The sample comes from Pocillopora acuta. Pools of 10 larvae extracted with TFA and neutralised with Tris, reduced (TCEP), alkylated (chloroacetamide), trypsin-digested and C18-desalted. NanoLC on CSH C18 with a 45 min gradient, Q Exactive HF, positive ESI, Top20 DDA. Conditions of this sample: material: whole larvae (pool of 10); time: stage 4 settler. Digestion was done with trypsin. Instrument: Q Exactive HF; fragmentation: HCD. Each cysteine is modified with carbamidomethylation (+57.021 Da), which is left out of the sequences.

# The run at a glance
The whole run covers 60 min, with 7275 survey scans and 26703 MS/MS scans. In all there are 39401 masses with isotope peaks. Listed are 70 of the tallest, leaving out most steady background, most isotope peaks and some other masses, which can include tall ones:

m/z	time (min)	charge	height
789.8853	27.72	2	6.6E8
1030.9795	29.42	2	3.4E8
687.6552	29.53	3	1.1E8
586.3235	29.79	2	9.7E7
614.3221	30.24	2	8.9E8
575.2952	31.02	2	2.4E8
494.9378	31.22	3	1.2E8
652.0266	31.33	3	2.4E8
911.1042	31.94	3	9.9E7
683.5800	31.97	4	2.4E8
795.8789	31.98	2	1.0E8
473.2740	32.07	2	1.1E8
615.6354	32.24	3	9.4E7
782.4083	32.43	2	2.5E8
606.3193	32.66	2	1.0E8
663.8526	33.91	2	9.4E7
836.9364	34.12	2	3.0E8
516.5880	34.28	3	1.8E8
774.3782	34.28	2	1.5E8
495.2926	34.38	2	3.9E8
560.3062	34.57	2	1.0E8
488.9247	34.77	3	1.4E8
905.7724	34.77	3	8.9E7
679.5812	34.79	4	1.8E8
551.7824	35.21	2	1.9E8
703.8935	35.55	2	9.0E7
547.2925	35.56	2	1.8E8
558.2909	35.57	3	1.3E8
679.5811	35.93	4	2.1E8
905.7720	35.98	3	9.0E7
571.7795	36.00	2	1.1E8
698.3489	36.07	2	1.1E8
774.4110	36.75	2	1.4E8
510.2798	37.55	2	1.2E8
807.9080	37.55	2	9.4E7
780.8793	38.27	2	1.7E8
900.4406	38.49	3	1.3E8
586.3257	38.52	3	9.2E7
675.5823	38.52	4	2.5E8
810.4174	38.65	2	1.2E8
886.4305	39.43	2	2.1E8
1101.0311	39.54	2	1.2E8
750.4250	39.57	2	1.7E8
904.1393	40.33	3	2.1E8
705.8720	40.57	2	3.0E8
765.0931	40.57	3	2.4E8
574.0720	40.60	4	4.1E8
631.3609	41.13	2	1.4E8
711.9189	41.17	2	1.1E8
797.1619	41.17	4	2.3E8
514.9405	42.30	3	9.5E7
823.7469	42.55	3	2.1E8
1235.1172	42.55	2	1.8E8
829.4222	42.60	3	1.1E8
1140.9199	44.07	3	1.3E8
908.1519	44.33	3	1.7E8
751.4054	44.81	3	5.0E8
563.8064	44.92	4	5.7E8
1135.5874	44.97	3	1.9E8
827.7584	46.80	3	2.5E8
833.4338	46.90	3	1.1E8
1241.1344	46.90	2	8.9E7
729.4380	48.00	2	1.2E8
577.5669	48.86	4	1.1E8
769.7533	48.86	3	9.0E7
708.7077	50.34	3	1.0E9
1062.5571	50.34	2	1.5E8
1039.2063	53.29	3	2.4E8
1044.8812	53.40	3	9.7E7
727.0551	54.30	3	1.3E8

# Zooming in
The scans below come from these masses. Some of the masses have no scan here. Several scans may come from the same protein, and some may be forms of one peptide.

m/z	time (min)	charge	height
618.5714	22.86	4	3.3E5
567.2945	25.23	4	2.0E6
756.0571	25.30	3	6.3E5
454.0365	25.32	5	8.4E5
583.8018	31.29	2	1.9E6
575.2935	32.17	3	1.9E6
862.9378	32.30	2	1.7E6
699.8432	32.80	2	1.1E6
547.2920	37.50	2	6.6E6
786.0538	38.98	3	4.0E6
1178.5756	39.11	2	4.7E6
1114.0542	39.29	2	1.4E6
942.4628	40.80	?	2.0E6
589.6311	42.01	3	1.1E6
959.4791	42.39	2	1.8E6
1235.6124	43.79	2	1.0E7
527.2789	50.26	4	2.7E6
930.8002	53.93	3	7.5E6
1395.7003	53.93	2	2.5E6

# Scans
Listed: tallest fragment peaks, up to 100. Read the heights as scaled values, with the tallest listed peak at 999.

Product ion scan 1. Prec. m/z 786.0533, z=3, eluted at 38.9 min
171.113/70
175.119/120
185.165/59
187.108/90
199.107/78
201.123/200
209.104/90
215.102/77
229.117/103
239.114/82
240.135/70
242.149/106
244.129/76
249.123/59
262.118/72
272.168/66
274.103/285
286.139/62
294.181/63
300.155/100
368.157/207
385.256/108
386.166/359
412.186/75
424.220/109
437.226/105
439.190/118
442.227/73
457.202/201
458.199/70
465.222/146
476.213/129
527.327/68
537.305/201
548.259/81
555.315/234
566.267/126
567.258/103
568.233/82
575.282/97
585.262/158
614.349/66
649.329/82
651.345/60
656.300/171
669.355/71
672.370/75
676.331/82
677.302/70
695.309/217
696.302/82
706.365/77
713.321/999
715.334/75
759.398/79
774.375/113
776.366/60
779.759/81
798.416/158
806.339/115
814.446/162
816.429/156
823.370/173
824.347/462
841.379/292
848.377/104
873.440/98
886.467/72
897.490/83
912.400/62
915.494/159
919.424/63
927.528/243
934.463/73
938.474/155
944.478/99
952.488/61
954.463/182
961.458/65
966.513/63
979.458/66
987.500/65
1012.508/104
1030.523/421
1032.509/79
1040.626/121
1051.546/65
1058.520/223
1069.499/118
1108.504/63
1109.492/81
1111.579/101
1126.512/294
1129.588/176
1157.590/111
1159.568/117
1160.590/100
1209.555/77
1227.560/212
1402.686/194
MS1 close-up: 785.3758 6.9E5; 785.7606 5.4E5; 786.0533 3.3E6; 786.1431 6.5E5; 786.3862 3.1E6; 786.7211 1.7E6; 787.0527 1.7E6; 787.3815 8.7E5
Matched peaks: 386.166 -> y3; 457.202 -> y4; 585.262 -> y5; 656.300 -> y6; 713.321 -> y7; 841.379 -> y8; 954.463 -> y9; 1069.499 -> y10; 1126.512 -> y11; 1227.560 -> y12; 244.129 -> b3; 442.227 -> b5; 555.315 -> b6; 669.355 -> b8; 816.429 -> b9; 915.494 -> b10; 1030.523 -> b11; 1129.588 -> b12; 1402.686 -> b15; 368.157 -> y3-H2O; 439.190 -> y4-H2O; 568.233 -> y5-NH3; 695.309 -> y7-H2O; 823.370 -> y8-H2O; 824.347 -> y8-NH3; 412.186 -> y8-H2O²⁺; 1108.504 -> y11-H2O; 1109.492 -> y11-NH3; 1209.555 -> y12-H2O; 424.220 -> b5-H2O; 537.305 -> b6-H2O; 651.345 -> b8-H2O; 798.416 -> b9-H2O; 897.490 -> b10-H2O; 1012.508 -> b11-H2O; 1111.579 -> b12-H2O; 171.113 -> internal-IG; 187.108 -> internal-VD-CO; 199.107 -> internal-PT; 201.123 -> internal-VT; 209.104 -> internal-AH; 215.102 -> internal-VD; 229.117 -> internal-DL; 239.114 -> internal-HT; 242.149 -> internal-LQ; 262.118 -> internal-GGF; 274.103 -> internal-TGD; 286.139 -> internal-SPT
Assignment: VGSPTIGGFVDVTGDLQGAQAHTE
P(correct): 99%
From: Choloylglycine hydrolase/NAAA C-terminal domain-containing protein (PMEA_00025238, A0AAU9XLW7, Pocillopora meandrina)

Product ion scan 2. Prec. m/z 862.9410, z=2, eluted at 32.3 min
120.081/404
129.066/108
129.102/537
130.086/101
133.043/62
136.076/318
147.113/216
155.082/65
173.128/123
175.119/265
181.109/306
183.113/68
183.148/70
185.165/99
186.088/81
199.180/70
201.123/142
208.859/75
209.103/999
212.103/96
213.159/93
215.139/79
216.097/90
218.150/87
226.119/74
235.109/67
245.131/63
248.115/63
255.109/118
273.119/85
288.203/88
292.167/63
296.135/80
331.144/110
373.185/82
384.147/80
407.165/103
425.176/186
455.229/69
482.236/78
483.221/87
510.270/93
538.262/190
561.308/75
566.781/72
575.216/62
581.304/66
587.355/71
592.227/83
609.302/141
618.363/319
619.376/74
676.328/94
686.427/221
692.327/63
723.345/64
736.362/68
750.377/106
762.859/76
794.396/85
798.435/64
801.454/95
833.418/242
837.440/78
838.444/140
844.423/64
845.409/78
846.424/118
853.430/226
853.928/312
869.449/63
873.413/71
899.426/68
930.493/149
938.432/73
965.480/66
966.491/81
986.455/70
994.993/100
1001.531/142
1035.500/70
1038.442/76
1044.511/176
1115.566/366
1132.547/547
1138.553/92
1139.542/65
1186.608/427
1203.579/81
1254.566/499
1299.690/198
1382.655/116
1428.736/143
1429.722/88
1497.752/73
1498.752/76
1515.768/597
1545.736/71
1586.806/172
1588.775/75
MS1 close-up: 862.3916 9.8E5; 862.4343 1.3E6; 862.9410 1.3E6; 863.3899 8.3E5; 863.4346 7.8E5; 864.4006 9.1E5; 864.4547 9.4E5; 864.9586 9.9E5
Matched peaks: 175.119 -> y1; 288.203 -> y2; 587.355 -> y5; 686.427 -> y6; 801.454 -> y7; 930.493 -> y8; 1001.531 -> y9; 1115.566 -> y10; 1186.608 -> y11; 1299.690 -> y12; 1428.736 -> y13; 1515.768 -> y14; 1586.806 -> y15; 209.103 -> b2; 296.135 -> b3; 425.176 -> b4; 538.262 -> b5; 609.302 -> b6; 723.345 -> b7; 1038.442 -> b10; 1497.752 -> y14-H2O; 1498.752 -> y14-NH3; 407.165 -> b4-H2O; 181.109 -> a2; 510.270 -> a5; 581.304 -> a6; 853.430 -> precursor-H2O²⁺; 853.928 -> precursor-NH3²⁺; 185.165 -> internal-VL-CO; 186.088 -> internal-AN; 213.159 -> internal-VL
Assignment: HASELANAEDVAEVLR isolated at M+1
P(correct): 99%
From: Phosphoacetylglucosamine mutase (PMEA_00010693, A0AAU9VSI4, Pocillopora meandrina)

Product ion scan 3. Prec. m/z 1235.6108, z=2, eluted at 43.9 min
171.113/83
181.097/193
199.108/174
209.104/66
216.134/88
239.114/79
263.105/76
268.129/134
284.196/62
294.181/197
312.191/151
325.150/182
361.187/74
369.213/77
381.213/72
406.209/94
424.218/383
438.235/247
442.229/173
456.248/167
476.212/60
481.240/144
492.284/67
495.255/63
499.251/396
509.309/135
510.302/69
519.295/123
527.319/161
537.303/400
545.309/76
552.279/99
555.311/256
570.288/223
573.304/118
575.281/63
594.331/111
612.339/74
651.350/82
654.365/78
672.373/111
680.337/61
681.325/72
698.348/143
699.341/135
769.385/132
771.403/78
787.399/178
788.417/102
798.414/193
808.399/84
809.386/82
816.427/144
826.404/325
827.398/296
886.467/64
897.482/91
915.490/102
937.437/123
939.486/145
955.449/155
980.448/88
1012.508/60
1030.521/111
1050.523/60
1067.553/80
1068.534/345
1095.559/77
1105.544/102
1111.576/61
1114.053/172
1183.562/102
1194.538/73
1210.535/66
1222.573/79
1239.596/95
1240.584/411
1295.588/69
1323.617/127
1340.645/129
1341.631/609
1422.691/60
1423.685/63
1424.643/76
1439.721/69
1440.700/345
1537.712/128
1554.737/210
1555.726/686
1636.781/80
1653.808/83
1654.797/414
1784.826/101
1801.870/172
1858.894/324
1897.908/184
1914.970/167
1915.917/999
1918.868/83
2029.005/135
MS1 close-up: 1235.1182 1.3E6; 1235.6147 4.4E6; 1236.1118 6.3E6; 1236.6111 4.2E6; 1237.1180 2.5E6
Compared with scan 1, this peptide measures about 114.07 Da heavier. Recurring here: scan 1's b5, b6, b9, b10 and b11. Shifted by that mass: that scan's y8 to 955.449 (y9 here), y9 to 1068.534 (y10 here), y10 to 1183.562 (y11 here), y11 to 1240.584 (y12 here), y12 to 1341.631 (y13 here).
Matched peaks: 499.251 -> y4; 570.288 -> y5; 698.348 -> y6; 769.385 -> y7; 826.404 -> y8; 955.449 -> y9; 1068.534 -> y10; 1183.562 -> y11; 1240.584 -> y12; 1341.631 -> y13; 1440.700 -> y14; 1555.726 -> y15; 1654.797 -> y16; 1801.870 -> y17; 1858.894 -> y18; 1915.917 -> y19; 2029.005 -> y20; 1114.053 -> y22²⁺; 442.229 -> b5; 555.311 -> b6; 612.339 -> b7; 816.427 -> b9; 915.490 -> b10; 1030.521 -> b11; 1105.544 -> b23²⁺; 481.240 -> y4-H2O; 552.279 -> y5-H2O; 680.337 -> y6-H2O; 681.325 -> y6-NH3; 808.399 -> y8-H2O; 809.386 -> y8-NH3; 937.437 -> y9-H2O; 1050.523 -> y10-H2O; 1222.573 -> y12-H2O; 1323.617 -> y13-H2O; 1422.691 -> y14-H2O; 1423.685 -> y14-NH3; 1537.712 -> y15-H2O; 1636.781 -> y16-H2O; 1784.826 -> y17-NH3; 1897.908 -> y19-H2O; 424.218 -> b5-H2O; 537.303 -> b6-H2O; 594.331 -> b7-H2O; 651.350 -> b8-H2O; 798.414 -> b9-H2O; 897.482 -> b10-H2O; 1012.508 -> b11-H2O; 1111.576 -> b12-H2O; 216.134 -> a3; 527.319 -> a6; 171.113 -> internal-IG; 181.097 -> internal-PT-H2O; 199.108 -> internal-PT; 209.104 -> internal-AH; 239.114 -> internal-HT; 294.181 -> internal-PTI-H2O; 312.191 -> internal-PTI; 361.187 -> internal-GGFV; 369.213 -> internal-PTIG; 573.304 -> internal-PTIGGF
Assignment: VGSPTIGGFVDVTGDLQ(deam)GAQAHTEL
P(correct): 98%
From: Choloylglycine hydrolase/NAAA C-terminal domain-containing protein (PMEA_00025238, A0AAU9XLW7, Pocillopora meandrina)

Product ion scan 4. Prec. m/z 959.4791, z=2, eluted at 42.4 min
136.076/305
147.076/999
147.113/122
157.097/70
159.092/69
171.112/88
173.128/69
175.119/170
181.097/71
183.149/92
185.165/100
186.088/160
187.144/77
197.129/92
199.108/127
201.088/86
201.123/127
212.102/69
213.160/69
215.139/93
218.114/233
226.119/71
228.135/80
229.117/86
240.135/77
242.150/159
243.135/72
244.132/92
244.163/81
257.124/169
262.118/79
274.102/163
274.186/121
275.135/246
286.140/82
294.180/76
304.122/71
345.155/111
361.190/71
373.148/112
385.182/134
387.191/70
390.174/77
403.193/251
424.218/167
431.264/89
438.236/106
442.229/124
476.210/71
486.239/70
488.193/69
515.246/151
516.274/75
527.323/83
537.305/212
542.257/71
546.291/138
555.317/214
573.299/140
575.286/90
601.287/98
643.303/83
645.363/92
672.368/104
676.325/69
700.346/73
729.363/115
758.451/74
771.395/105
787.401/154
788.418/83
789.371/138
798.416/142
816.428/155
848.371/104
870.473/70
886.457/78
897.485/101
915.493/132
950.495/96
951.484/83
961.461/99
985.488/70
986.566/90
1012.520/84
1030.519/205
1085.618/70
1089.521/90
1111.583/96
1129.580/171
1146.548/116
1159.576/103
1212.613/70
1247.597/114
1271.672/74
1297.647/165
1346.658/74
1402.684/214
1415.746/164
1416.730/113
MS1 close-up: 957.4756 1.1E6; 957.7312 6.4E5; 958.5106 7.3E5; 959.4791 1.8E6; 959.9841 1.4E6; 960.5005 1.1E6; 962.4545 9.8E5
Against scan 1, the neutral mass is about 438.19 Da lighter. Recurring here: that scan's b3, b5, b6, b9, b10, b11, b12 and b15. Shifted by that mass: that scan's y7 to 275.135 (y3 here), y8 to 403.193 (y4 here), y9 to 516.274 (y5 here), y12 to 789.371 (y8 here).
Matched peaks: 147.076 -> y1; 218.114 -> y2; 275.135 -> y3; 403.193 -> y4; 516.274 -> y5; 789.371 -> y8; 157.097 -> b2; 244.132 -> b3; 442.229 -> b5; 555.317 -> b6; 816.428 -> b9; 915.493 -> b10; 1030.519 -> b11; 1129.580 -> b12; 1402.684 -> b15; 201.088 -> y2-NH3; 257.124 -> y3-H2O; 385.182 -> y4-H2O; 226.119 -> b3-H2O; 424.218 -> b5-H2O; 537.305 -> b6-H2O; 798.416 -> b9-H2O; 897.485 -> b10-H2O; 1012.520 -> b11-H2O; 1111.583 -> b12-H2O; 1212.613 -> b13-H2O; 228.135 -> internal-IGG; 262.118 -> internal-GGF; 274.102 -> internal-TGD; 286.140 -> internal-SPT; 573.299 -> internal-PTIGGF
Assignment: VGSPTIGGFVDVTGDLQGAQ
P(correct): 99%
From: Choloylglycine hydrolase/NAAA C-terminal domain-containing protein (PMEA_00025238, A0AAU9XLW7, Pocillopora meandrina)

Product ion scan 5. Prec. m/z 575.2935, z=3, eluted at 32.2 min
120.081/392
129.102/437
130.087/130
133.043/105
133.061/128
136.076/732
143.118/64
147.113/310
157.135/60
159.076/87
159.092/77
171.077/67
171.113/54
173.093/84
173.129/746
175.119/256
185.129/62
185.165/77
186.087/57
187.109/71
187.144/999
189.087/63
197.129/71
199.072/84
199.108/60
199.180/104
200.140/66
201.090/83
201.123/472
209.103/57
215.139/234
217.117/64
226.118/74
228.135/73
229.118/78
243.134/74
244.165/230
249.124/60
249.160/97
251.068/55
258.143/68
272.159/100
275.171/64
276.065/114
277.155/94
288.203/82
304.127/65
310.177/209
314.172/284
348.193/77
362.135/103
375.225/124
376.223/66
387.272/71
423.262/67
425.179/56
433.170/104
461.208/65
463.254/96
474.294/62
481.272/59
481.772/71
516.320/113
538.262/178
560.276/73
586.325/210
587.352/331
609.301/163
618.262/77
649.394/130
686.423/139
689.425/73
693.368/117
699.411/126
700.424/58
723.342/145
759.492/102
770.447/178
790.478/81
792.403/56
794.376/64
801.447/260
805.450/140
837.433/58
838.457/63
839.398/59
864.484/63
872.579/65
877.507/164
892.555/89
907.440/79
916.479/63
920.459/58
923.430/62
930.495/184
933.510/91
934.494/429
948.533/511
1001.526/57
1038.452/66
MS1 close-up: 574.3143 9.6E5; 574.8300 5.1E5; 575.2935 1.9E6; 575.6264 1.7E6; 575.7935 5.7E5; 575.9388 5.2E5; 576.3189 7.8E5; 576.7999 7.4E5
Matched peaks: 175.119 -> y1; 288.203 -> y2; 387.272 -> y3; 516.320 -> y4; 587.352 -> y5; 686.423 -> y6; 801.447 -> y7; 930.495 -> y8; 1001.526 -> y9; 209.103 -> b2; 425.179 -> b4; 538.262 -> b5; 609.301 -> b6; 723.342 -> b7; 794.376 -> b8; 923.430 -> b9; 1038.452 -> b10
Assignment: HASELANAEDVAEVLR
P(correct): 99%
From: Phosphoacetylglucosamine mutase (PMEA_00010693, A0AAU9VSI4, Pocillopora meandrina)
Another precursor seems to contribute: ESYAIYIYK [z=2] - 147.113 -> y1; 310.177 -> y2; 423.262 -> y3; 586.325 -> y4; 699.411 -> y5; 770.447 -> y6; 933.510 -> y7

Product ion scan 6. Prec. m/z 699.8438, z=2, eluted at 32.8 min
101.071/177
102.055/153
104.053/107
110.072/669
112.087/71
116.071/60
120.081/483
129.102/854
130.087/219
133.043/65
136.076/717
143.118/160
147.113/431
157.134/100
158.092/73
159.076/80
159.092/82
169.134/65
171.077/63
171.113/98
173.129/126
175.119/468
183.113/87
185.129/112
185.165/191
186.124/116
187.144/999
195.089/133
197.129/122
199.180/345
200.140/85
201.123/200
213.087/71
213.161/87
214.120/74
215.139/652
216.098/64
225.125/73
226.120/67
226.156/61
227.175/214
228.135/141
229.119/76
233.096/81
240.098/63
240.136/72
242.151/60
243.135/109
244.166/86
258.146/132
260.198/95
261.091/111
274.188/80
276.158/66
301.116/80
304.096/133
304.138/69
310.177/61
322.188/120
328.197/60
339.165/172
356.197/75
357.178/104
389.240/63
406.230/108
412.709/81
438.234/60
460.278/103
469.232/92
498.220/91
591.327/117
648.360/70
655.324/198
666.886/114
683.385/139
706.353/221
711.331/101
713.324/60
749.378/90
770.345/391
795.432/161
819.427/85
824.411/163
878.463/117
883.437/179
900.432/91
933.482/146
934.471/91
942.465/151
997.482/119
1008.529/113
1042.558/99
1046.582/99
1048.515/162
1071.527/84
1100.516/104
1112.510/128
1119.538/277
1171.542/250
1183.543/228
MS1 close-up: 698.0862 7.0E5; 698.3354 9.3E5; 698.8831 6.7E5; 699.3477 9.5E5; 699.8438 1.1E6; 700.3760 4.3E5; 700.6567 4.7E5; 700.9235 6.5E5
Matched peaks: 175.119 -> y1; 322.188 -> y2; 655.324 -> y5; 770.345 -> y6; 883.437 -> y7; 997.482 -> y8; 1112.510 -> y9; 1183.543 -> y10; 215.139 -> b2; 158.092 -> y1-NH3; 591.327 -> y5-CH4SO; 706.353 -> y6-CH4SO; 933.482 -> y8-CH4SO; 1048.515 -> y9-CH4SO; 1119.538 -> y10-CH4SO; 197.129 -> b2-H2O; 498.220 -> b5-NH3; 187.144 -> a2; 301.116 -> internal-ADN; 104.053 -> Imm-M; 112.087 -> Imm-R-NH3; 120.081 -> Imm-F
Assignment: TLADNLDSVM(ox)FR isolated at M+1
P(correct): 99%
From: Phosphoacetylglucosamine mutase (PMEA_00010693, A0AAU9VSI4, Pocillopora meandrina)

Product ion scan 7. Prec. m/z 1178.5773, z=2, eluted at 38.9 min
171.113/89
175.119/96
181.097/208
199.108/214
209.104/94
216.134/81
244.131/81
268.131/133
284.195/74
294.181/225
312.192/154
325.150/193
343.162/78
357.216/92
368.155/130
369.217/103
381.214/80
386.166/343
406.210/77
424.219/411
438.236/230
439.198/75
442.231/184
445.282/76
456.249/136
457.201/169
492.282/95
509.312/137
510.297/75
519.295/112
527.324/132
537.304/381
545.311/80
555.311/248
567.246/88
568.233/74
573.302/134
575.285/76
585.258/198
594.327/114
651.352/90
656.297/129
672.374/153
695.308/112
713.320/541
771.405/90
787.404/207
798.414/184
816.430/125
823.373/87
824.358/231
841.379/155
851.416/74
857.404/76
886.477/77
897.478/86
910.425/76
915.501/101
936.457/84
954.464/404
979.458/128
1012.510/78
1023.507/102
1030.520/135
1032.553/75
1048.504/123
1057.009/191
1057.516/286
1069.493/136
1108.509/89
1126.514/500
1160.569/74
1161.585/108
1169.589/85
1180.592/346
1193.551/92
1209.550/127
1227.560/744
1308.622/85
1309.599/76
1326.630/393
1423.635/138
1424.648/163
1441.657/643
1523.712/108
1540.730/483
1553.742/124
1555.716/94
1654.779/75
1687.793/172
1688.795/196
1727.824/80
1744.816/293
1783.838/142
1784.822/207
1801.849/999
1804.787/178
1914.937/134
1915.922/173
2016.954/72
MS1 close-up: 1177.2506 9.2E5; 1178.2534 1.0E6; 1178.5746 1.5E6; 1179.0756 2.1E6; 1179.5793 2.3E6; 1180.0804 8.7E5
The same neutral mass as scan 1, at another charge and at about the same time. Recurring here: that scan's y5, y6, y7, y8, y9, y10, y11 and y12.
Matched peaks: 386.166 -> y3; 457.201 -> y4; 585.258 -> y5; 656.297 -> y6; 713.320 -> y7; 841.379 -> y8; 954.464 -> y9; 1069.493 -> y10; 1126.514 -> y11; 1227.560 -> y12; 1326.630 -> y13; 1441.657 -> y14; 1540.730 -> y15; 1687.793 -> y16; 1744.816 -> y17; 1801.849 -> y18; 1914.937 -> y19; 1057.009 -> y21²⁺; 244.131 -> b3; 442.231 -> b5; 555.311 -> b6; 816.430 -> b9; 915.501 -> b10; 1030.520 -> b11; 368.155 -> y3-H2O; 439.198 -> y4-H2O; 567.246 -> y5-H2O; 568.233 -> y5-NH3; 695.308 -> y7-H2O; 823.373 -> y8-H2O; 824.358 -> y8-NH3; 936.457 -> y9-H2O; 1108.509 -> y11-H2O; 1209.550 -> y12-H2O; 1308.622 -> y13-H2O; 1309.599 -> y13-NH3; 1423.635 -> y14-H2O; 1424.648 -> y14-NH3; 1523.712 -> y15-NH3; 1783.838 -> y18-H2O; 1784.822 -> y18-NH3; 1048.504 -> y21-NH3²⁺; 424.219 -> b5-H2O; 537.304 -> b6-H2O; 594.327 -> b7-H2O; 651.352 -> b8-H2O; 798.414 -> b9-H2O; 897.478 -> b10-H2O; 1012.510 -> b11-H2O; 216.134 -> a3; 1169.589 -> precursor-H2O²⁺; 171.113 -> internal-IG; 181.097 -> internal-PT-H2O; 199.108 -> internal-PT; 209.104 -> internal-AH; 294.181 -> internal-PTI-H2O; 312.192 -> internal-PTI; 343.162 -> internal-GSPT; 573.302 -> internal-PTIGGF; 1057.516 -> y21²⁺ isotope; 1688.795 -> y16 isotope
Assignment: VGSPTIGGFVDVTGDLQGAQAHTE
P(correct): 99%
From: Choloylglycine hydrolase/NAAA C-terminal domain-containing protein (PMEA_00025238, A0AAU9XLW7, Pocillopora meandrina)

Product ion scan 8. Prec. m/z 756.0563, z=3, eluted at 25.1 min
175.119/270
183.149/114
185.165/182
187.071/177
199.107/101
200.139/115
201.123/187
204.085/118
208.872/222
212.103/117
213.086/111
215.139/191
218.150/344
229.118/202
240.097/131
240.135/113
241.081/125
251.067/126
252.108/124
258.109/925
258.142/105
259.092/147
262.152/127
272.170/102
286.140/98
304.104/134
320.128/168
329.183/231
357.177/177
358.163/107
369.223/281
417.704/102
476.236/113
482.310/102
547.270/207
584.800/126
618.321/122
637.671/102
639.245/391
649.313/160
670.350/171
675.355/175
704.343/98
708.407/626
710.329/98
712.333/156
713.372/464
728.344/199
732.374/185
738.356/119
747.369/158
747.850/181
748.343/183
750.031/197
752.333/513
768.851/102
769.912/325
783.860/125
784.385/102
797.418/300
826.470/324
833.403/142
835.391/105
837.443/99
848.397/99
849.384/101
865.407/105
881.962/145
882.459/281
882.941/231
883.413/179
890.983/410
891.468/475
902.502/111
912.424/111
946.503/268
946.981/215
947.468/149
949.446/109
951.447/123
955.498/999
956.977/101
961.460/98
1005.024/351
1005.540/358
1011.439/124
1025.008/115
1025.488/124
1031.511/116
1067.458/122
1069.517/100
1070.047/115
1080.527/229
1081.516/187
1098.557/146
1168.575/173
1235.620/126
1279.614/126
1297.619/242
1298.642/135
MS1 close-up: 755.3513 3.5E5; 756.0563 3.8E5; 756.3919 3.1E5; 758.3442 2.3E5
Matched peaks: 218.150 -> y2; 476.236 -> y4; 547.270 -> y5; 675.355 -> y6; 902.502 -> y8; 1168.575 -> y10; 584.800 -> y10²⁺; 1297.619 -> y11; 649.313 -> y11²⁺; 713.372 -> y12²⁺; 769.912 -> y13²⁺; 826.470 -> y14²⁺; 890.983 -> y15²⁺; 955.498 -> y16²⁺; 1005.024 -> y17²⁺; 732.374 -> y19³⁺; 258.109 -> b3; 357.177 -> b4; 728.344 -> b7; 1098.557 -> b10; 1235.620 -> b11; 618.321 -> b11²⁺; 1025.008 -> b18²⁺; 200.139 -> y2-H2O; 201.123 -> y2-NH3; 329.183 -> y3-H2O; 1279.614 -> y11-H2O; 881.962 -> y15-H2O²⁺; 882.459 -> y15-NH3²⁺; 946.503 -> y16-H2O²⁺; 946.981 -> y16-NH3²⁺; 240.097 -> b3-H2O; 710.329 -> b7-H2O; 738.356 -> b13-NH3²⁺; 187.071 -> internal-GE; 229.118 -> internal-EV; 241.081 -> internal-EE-H2O; 259.092 -> internal-EE; 286.140 -> internal-GEV; 358.163 -> internal-EVE
Assignment: AGEVEELIKEHEQVKAEEAK
P(correct): 99%
From: Proteasome subunit alpha type (PMEA_00010653, A0AAU9VMX6, Pocillopora meandrina)

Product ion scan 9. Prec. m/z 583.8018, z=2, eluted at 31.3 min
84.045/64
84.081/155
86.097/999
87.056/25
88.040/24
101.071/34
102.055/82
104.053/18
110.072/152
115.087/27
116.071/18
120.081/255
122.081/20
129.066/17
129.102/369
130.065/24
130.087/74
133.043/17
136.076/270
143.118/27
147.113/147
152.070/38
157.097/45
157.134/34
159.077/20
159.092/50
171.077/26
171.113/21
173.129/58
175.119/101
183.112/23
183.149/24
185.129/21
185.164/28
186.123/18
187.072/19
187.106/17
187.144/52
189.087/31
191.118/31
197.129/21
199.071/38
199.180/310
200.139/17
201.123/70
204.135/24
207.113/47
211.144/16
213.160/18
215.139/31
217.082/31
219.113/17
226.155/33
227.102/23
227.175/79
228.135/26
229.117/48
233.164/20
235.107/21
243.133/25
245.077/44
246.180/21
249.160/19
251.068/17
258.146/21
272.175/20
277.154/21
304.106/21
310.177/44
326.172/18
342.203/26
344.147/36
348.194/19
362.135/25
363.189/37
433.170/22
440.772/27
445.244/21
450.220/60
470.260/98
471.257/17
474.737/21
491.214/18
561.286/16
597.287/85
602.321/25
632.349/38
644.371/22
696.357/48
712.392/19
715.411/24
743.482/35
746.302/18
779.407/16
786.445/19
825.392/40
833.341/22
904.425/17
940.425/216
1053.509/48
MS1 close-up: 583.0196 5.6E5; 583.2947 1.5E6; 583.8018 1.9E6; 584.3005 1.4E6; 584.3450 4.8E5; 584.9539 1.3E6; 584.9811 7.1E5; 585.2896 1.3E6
Matched peaks: 147.113 -> y1; 363.189 -> y3; 450.220 -> y4; 597.287 -> y5; 696.357 -> y6; 825.392 -> y7; 940.425 -> y8; 1053.509 -> y9; 227.175 -> b2; 342.203 -> b3; 129.102 -> y1-H2O; 130.087 -> y1-NH3; 258.146 -> y2-H2O; 199.180 -> a2; 189.087 -> internal-SE-CO; 199.071 -> internal-SE-H2O; 201.123 -> internal-LD-CO; 207.113 -> internal-FS-CO; 217.082 -> internal-SE; 229.117 -> internal-LD; 235.107 -> internal-FS; 245.077 -> internal-DE; 344.147 -> internal-DEV; 491.214 -> internal-DEVF; 84.045 -> Imm-E-H2O; 84.081 -> Imm-K-NH3; 86.097 -> Imm-L/I; 88.040 -> Imm-D; 102.055 -> Imm-E; 120.081 -> Imm-F
Assignment: LLDEVFSSEK
P(correct): 99%
From: Proteasome subunit alpha type (PMEA_00010653, A0AAU9VMX6, Pocillopora meandrina)

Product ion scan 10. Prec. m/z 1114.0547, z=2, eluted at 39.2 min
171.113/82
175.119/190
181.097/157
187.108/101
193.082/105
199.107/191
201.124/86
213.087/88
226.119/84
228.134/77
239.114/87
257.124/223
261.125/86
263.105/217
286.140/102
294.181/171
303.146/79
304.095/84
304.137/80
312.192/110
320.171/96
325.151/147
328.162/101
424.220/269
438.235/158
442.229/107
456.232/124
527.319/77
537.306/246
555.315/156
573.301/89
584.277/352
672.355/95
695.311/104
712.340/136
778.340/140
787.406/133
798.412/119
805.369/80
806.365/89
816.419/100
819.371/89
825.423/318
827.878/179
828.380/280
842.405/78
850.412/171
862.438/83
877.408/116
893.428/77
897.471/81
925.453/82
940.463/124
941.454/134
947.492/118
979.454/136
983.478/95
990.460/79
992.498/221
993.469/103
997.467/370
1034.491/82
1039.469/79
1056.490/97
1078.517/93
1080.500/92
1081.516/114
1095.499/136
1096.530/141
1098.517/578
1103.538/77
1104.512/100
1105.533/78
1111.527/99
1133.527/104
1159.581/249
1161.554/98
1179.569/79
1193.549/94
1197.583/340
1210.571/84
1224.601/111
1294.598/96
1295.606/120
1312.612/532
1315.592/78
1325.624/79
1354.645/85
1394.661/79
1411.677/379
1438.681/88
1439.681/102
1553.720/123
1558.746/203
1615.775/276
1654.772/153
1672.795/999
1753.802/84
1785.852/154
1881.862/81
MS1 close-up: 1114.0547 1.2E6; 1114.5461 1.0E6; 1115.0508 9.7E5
Against scan 1, the neutral mass is about 129.04 Da lighter. Recurring here: that scan's b5, b6 and b9. Moved by the same mass: that scan's y3 to 257.124 (y2 here), y4 to 328.162 (y3 here), y7 to 584.277 (y6 here), y8 to 712.340 (y7 here), y9 to 825.423 (y8 here).
Matched peaks: 257.124 -> y2; 328.162 -> y3; 584.277 -> y6; 712.340 -> y7; 825.423 -> y8; 940.463 -> y9; 997.467 -> y10; 1098.517 -> y11; 1197.583 -> y12; 1312.612 -> y13; 1411.677 -> y14; 1558.746 -> y15; 1615.775 -> y16; 1672.795 -> y17; 1785.852 -> y18; 893.428 -> y18²⁺; 992.498 -> y20²⁺; 442.229 -> b5; 555.315 -> b6; 816.419 -> b9; 239.114 -> y2-H2O; 695.311 -> y7-NH3; 979.454 -> y10-H2O; 1080.500 -> y11-H2O; 1179.569 -> y12-H2O; 1294.598 -> y13-H2O; 1295.606 -> y13-NH3; 1394.661 -> y14-NH3; 1654.772 -> y17-H2O; 828.380 -> y17-NH3²⁺; 983.478 -> y20-H2O²⁺; 226.119 -> b3-H2O; 424.220 -> b5-H2O; 537.306 -> b6-H2O; 798.412 -> b9-H2O; 897.471 -> b10-H2O; 527.319 -> a6; 1105.533 -> precursor-NH3²⁺; 171.113 -> internal-IG; 181.097 -> internal-PT-H2O; 199.107 -> internal-PT; 201.124 -> internal-VT; 228.134 -> internal-IGG; 286.140 -> internal-SPT; 294.181 -> internal-PTI-H2O; 312.192 -> internal-PTI; 573.301 -> internal-PTIGGF
Assignment: VGSPTIGGFVDVTGDLQGAQAHT
P(correct): 99%
From: Choloylglycine hydrolase/NAAA C-terminal domain-containing protein (PMEA_00025238, A0AAU9XLW7, Pocillopora meandrina)

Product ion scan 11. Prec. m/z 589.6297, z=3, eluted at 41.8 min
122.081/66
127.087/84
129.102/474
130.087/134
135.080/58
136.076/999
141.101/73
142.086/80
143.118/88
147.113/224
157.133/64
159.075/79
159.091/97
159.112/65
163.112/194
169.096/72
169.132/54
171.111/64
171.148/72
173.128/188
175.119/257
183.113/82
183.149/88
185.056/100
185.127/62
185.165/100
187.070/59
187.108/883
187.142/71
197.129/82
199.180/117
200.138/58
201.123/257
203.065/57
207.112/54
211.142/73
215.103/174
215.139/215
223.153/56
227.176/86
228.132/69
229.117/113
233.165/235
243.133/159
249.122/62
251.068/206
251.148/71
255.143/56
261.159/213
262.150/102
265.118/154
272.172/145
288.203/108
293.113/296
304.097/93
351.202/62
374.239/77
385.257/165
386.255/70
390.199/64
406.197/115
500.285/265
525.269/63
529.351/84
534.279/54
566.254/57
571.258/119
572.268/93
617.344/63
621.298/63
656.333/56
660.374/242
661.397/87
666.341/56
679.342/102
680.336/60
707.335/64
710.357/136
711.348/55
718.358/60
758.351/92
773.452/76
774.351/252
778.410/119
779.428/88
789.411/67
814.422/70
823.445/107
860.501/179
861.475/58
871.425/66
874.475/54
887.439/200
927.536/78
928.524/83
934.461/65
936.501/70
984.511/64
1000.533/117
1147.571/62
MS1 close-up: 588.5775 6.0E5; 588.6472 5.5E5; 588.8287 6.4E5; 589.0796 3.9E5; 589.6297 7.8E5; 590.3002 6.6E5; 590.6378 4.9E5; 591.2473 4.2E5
Matched peaks: 147.113 -> y1; 774.351 -> y7; 887.439 -> y8; 1000.533 -> y9; 1147.571 -> y10; 215.103 -> b2; 129.102 -> y1-H2O; 130.087 -> y1-NH3; 571.258 -> y5-H2O; 710.357 -> y7-CH4SO; 823.445 -> y8-CH4SO; 187.108 -> a2; 390.199 -> internal-ELF; 406.197 -> internal-YEL; 136.076 -> Imm-Y
Assignment: DVYELFLINAAM(ox)HSK
P(correct): 90%
From: Tetratricopeptide repeat protein 38 (PMEA_00019634, A0AAU9XA35, Pocillopora meandrina)

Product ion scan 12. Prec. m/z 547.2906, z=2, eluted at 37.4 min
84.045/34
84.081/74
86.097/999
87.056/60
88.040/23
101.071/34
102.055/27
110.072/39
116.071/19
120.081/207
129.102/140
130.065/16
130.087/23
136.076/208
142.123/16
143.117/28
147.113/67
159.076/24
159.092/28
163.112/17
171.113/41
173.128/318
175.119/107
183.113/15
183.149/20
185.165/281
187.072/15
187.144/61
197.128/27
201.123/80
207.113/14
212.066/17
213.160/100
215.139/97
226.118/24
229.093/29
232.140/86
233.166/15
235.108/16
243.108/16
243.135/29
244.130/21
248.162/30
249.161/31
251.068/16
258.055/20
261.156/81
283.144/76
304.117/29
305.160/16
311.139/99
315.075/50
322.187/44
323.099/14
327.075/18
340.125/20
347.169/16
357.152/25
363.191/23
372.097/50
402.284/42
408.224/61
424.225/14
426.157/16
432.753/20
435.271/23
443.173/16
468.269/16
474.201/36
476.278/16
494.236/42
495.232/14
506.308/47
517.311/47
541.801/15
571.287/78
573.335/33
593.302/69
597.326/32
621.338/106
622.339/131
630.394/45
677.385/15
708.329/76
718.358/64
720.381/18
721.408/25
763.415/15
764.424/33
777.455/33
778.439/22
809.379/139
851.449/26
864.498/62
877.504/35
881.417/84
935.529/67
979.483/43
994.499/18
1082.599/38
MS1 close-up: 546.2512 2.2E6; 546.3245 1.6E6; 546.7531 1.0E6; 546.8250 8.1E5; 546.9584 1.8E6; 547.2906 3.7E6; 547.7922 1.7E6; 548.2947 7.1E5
Matched peaks: 147.113 -> y1; 261.156 -> y2; 408.224 -> y3; 571.287 -> y4; 718.358 -> y5; 881.417 -> y6; 994.499 -> y7; 213.160 -> b2; 129.102 -> y1-H2O; 130.087 -> y1-NH3; 244.130 -> y2-NH3; 185.165 -> a2; 424.225 -> internal-LYF; 474.201 -> internal-YFY; 84.081 -> Imm-K-NH3; 86.097 -> Imm-L/I; 87.056 -> Imm-N; 120.081 -> Imm-F; 136.076 -> Imm-Y
Assignment: VLYFYFNK
P(correct): 99%
From: Phosphoacetylglucosamine mutase (PMEA_00010693, A0AAU9VSI4, Pocillopora meandrina)
Another precursor seems to contribute: SLNNQFASFIDKVR [z=3] - 175.119 -> y1; 201.123 -> b2; 402.284 -> y3; 517.311 -> y4; 630.394 -> y5; 864.498 -> y7; 935.529 -> y8; 1082.599 -> y9

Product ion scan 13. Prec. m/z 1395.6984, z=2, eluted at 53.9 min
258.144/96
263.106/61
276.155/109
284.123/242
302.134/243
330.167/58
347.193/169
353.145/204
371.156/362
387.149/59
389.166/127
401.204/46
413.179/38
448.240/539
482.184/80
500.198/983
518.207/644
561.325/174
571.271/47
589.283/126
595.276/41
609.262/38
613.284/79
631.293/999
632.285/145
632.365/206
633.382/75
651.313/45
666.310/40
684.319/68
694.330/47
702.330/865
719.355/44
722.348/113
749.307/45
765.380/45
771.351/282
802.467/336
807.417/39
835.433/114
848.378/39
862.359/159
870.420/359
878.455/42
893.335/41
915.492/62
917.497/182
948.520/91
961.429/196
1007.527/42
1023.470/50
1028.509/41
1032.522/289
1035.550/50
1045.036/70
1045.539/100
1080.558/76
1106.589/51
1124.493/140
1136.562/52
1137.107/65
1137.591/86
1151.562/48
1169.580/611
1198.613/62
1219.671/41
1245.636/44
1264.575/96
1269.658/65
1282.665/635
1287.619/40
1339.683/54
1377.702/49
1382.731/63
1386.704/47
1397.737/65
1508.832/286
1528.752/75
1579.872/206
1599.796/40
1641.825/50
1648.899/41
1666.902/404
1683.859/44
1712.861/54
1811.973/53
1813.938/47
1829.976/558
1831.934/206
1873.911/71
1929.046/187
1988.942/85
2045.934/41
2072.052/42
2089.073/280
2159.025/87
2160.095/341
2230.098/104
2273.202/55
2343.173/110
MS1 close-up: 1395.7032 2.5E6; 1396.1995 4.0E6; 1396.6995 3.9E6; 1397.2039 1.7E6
Matched peaks: 276.155 -> y2; 347.193 -> y3; 448.240 -> y4; 561.325 -> y5; 632.365 -> y6; 802.467 -> y8; 917.497 -> y9; 1032.522 -> y10; 1169.580 -> y11; 1282.665 -> y12; 1508.832 -> y14; 1579.872 -> y15; 1666.902 -> y16; 1829.976 -> y17; 915.492 -> y17²⁺; 1929.046 -> y18; 2089.073 -> y19; 1045.036 -> y19²⁺; 2160.095 -> y20; 1080.558 -> y20²⁺; 2273.202 -> y21; 1137.107 -> y21²⁺; 302.134 -> b3; 389.166 -> b4; 518.207 -> b5; 631.293 -> b6; 702.330 -> b7; 862.359 -> b8; 961.429 -> b9; 1124.493 -> b10; 1873.911 -> b17; 1988.942 -> b18; 2045.934 -> b19; 1023.470 -> b19²⁺; 2159.025 -> b20; 2230.098 -> b21; 2343.173 -> b22; 258.144 -> y2-H2O; 330.167 -> y3-NH3; 1151.562 -> y11-H2O; 1648.899 -> y16-H2O; 1811.973 -> y17-H2O; 2072.052 -> y19-NH3; 284.123 -> b3-H2O; 371.156 -> b4-H2O; 500.198 -> b5-H2O; 613.284 -> b6-H2O; 684.319 -> b7-H2O; 1386.704 -> precursor-H2O²⁺; 401.204 -> internal-SELA; 1045.539 -> y19²⁺ isotope
Assignment: (ac)-ASTSELACVYSALILHDDGIAITAEK
P(correct): 99%
From: Large ribosomal subunit protein P1 (pdam_00002621, A0A3M6U316, Pocillopora damicornis)

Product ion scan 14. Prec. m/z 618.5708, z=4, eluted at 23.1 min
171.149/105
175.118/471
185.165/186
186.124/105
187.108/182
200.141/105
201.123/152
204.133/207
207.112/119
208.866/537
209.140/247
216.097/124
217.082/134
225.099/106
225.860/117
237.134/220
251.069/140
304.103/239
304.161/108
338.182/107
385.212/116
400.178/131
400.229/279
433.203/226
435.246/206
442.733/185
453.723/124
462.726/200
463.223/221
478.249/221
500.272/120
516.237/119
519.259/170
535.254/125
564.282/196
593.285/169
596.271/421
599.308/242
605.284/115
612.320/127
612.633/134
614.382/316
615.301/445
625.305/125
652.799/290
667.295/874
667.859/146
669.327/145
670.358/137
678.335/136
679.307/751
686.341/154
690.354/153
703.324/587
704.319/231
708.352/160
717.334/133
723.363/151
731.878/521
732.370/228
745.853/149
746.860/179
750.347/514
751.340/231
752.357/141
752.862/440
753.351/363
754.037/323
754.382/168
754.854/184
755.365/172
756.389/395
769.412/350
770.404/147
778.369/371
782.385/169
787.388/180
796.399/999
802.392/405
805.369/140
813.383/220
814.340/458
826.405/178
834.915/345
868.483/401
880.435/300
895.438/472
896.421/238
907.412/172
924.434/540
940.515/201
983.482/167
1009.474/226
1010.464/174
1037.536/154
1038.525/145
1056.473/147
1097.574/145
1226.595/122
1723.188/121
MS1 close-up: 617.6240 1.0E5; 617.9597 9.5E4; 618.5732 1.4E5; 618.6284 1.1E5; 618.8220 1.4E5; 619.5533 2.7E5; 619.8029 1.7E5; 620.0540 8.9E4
Matched peaks: 669.327 -> y6; 1009.474 -> y9; 652.799 -> y12²⁺; 703.324 -> y13²⁺; 752.862 -> y14²⁺; 802.392 -> y15²⁺; 880.435 -> y17²⁺; 200.141 -> b2; 599.308 -> b6; 769.412 -> b8; 385.212 -> b8²⁺; 868.483 -> b9
Assignment: AKN(deam)GQVIGVVVTASHNPEHDNGVK
P(correct): 65%
Other candidates: AKNGQ(deam)VIGVVVTASHNPEHDNGVK [15%]
From: Phosphoacetylglucosamine mutase (PMEA_00010693, A0AAU9VSI4, Pocillopora meandrina)

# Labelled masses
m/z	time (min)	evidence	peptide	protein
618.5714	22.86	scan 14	AKN(deam)GQVIGVVVTASHNPEHDNGVK (site uncertain)	Phosphoacetylglucosamine mutase (A0AAU9VSI4)
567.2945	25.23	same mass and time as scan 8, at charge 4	AGEVEELIKEHEQVKAEEAK	Proteasome subunit alpha type (A0AAU9VMX6)
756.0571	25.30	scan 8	AGEVEELIKEHEQVKAEEAK	Proteasome subunit alpha type (A0AAU9VMX6)
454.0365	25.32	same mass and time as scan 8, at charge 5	AGEVEELIKEHEQVKAEEAK	Proteasome subunit alpha type (A0AAU9VMX6)
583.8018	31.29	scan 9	LLDEVFSSEK	Proteasome subunit alpha type (A0AAU9VMX6)
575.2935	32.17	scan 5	HASELANAEDVAEVLR	Phosphoacetylglucosamine mutase (A0AAU9VSI4)
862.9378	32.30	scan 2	HASELANAEDVAEVLR isolated at M+1	Phosphoacetylglucosamine mutase (A0AAU9VSI4)
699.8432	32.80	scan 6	TLADNLDSVM(ox)FR isolated at M+1	Phosphoacetylglucosamine mutase (A0AAU9VSI4)
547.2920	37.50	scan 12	VLYFYFNK	Phosphoacetylglucosamine mutase (A0AAU9VSI4)
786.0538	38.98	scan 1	VGSPTIGGFVDVTGDLQGAQAHTE	Choloylglycine hydrolase/NAAA C-terminal domain-containing protein (A0AAU9XLW7)
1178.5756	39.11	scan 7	VGSPTIGGFVDVTGDLQGAQAHTE	Choloylglycine hydrolase/NAAA C-terminal domain-containing protein (A0AAU9XLW7)
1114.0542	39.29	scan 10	VGSPTIGGFVDVTGDLQGAQAHT	Choloylglycine hydrolase/NAAA C-terminal domain-containing protein (A0AAU9XLW7)
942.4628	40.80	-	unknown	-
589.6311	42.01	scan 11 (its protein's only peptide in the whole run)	DVYELFLINAAM(ox)HSK	Tetratricopeptide repeat protein 38 (A0AAU9XA35) (rests on one peptide)
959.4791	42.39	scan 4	VGSPTIGGFVDVTGDLQGAQ	Choloylglycine hydrolase/NAAA C-terminal domain-containing protein (A0AAU9XLW7)
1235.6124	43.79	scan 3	VGSPTIGGFVDVTGDLQ(deam)GAQAHTEL	Choloylglycine hydrolase/NAAA C-terminal domain-containing protein (A0AAU9XLW7)
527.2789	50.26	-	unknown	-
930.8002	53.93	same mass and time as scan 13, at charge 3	(ac)-ASTSELACVYSALILHDDGIAITAEK	Large ribosomal subunit protein P1 (A0A3M6U316)
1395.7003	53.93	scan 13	(ac)-ASTSELACVYSALILHDDGIAITAEK	Large ribosomal subunit protein P1 (A0A3M6U316)

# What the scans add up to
- Scans 1, 3, 4, 7 and 10: 4 peptides of Choloylglycine hydrolase/NAAA C-terminal domain-containing protein (PMEA_00025238, A0AAU9XLW7, Pocillopora meandrina). These scans cover residues 346-370 of its 370 residues.
- Scans 2, 5, 6, 12 and 14: 4 peptides of Phosphoacetylglucosamine mutase (PMEA_00010693, A0AAU9VSI4, Pocillopora meandrina). These scans cover residues 33-44, 55-78, 94-109 and 282-289 of its 542 residues.
- Scans 8 and 9: 2 peptides of Proteasome subunit alpha type (PMEA_00010653, A0AAU9VMX6, Pocillopora meandrina). These scans cover residues 55-64 and 230-249 of its 255 residues.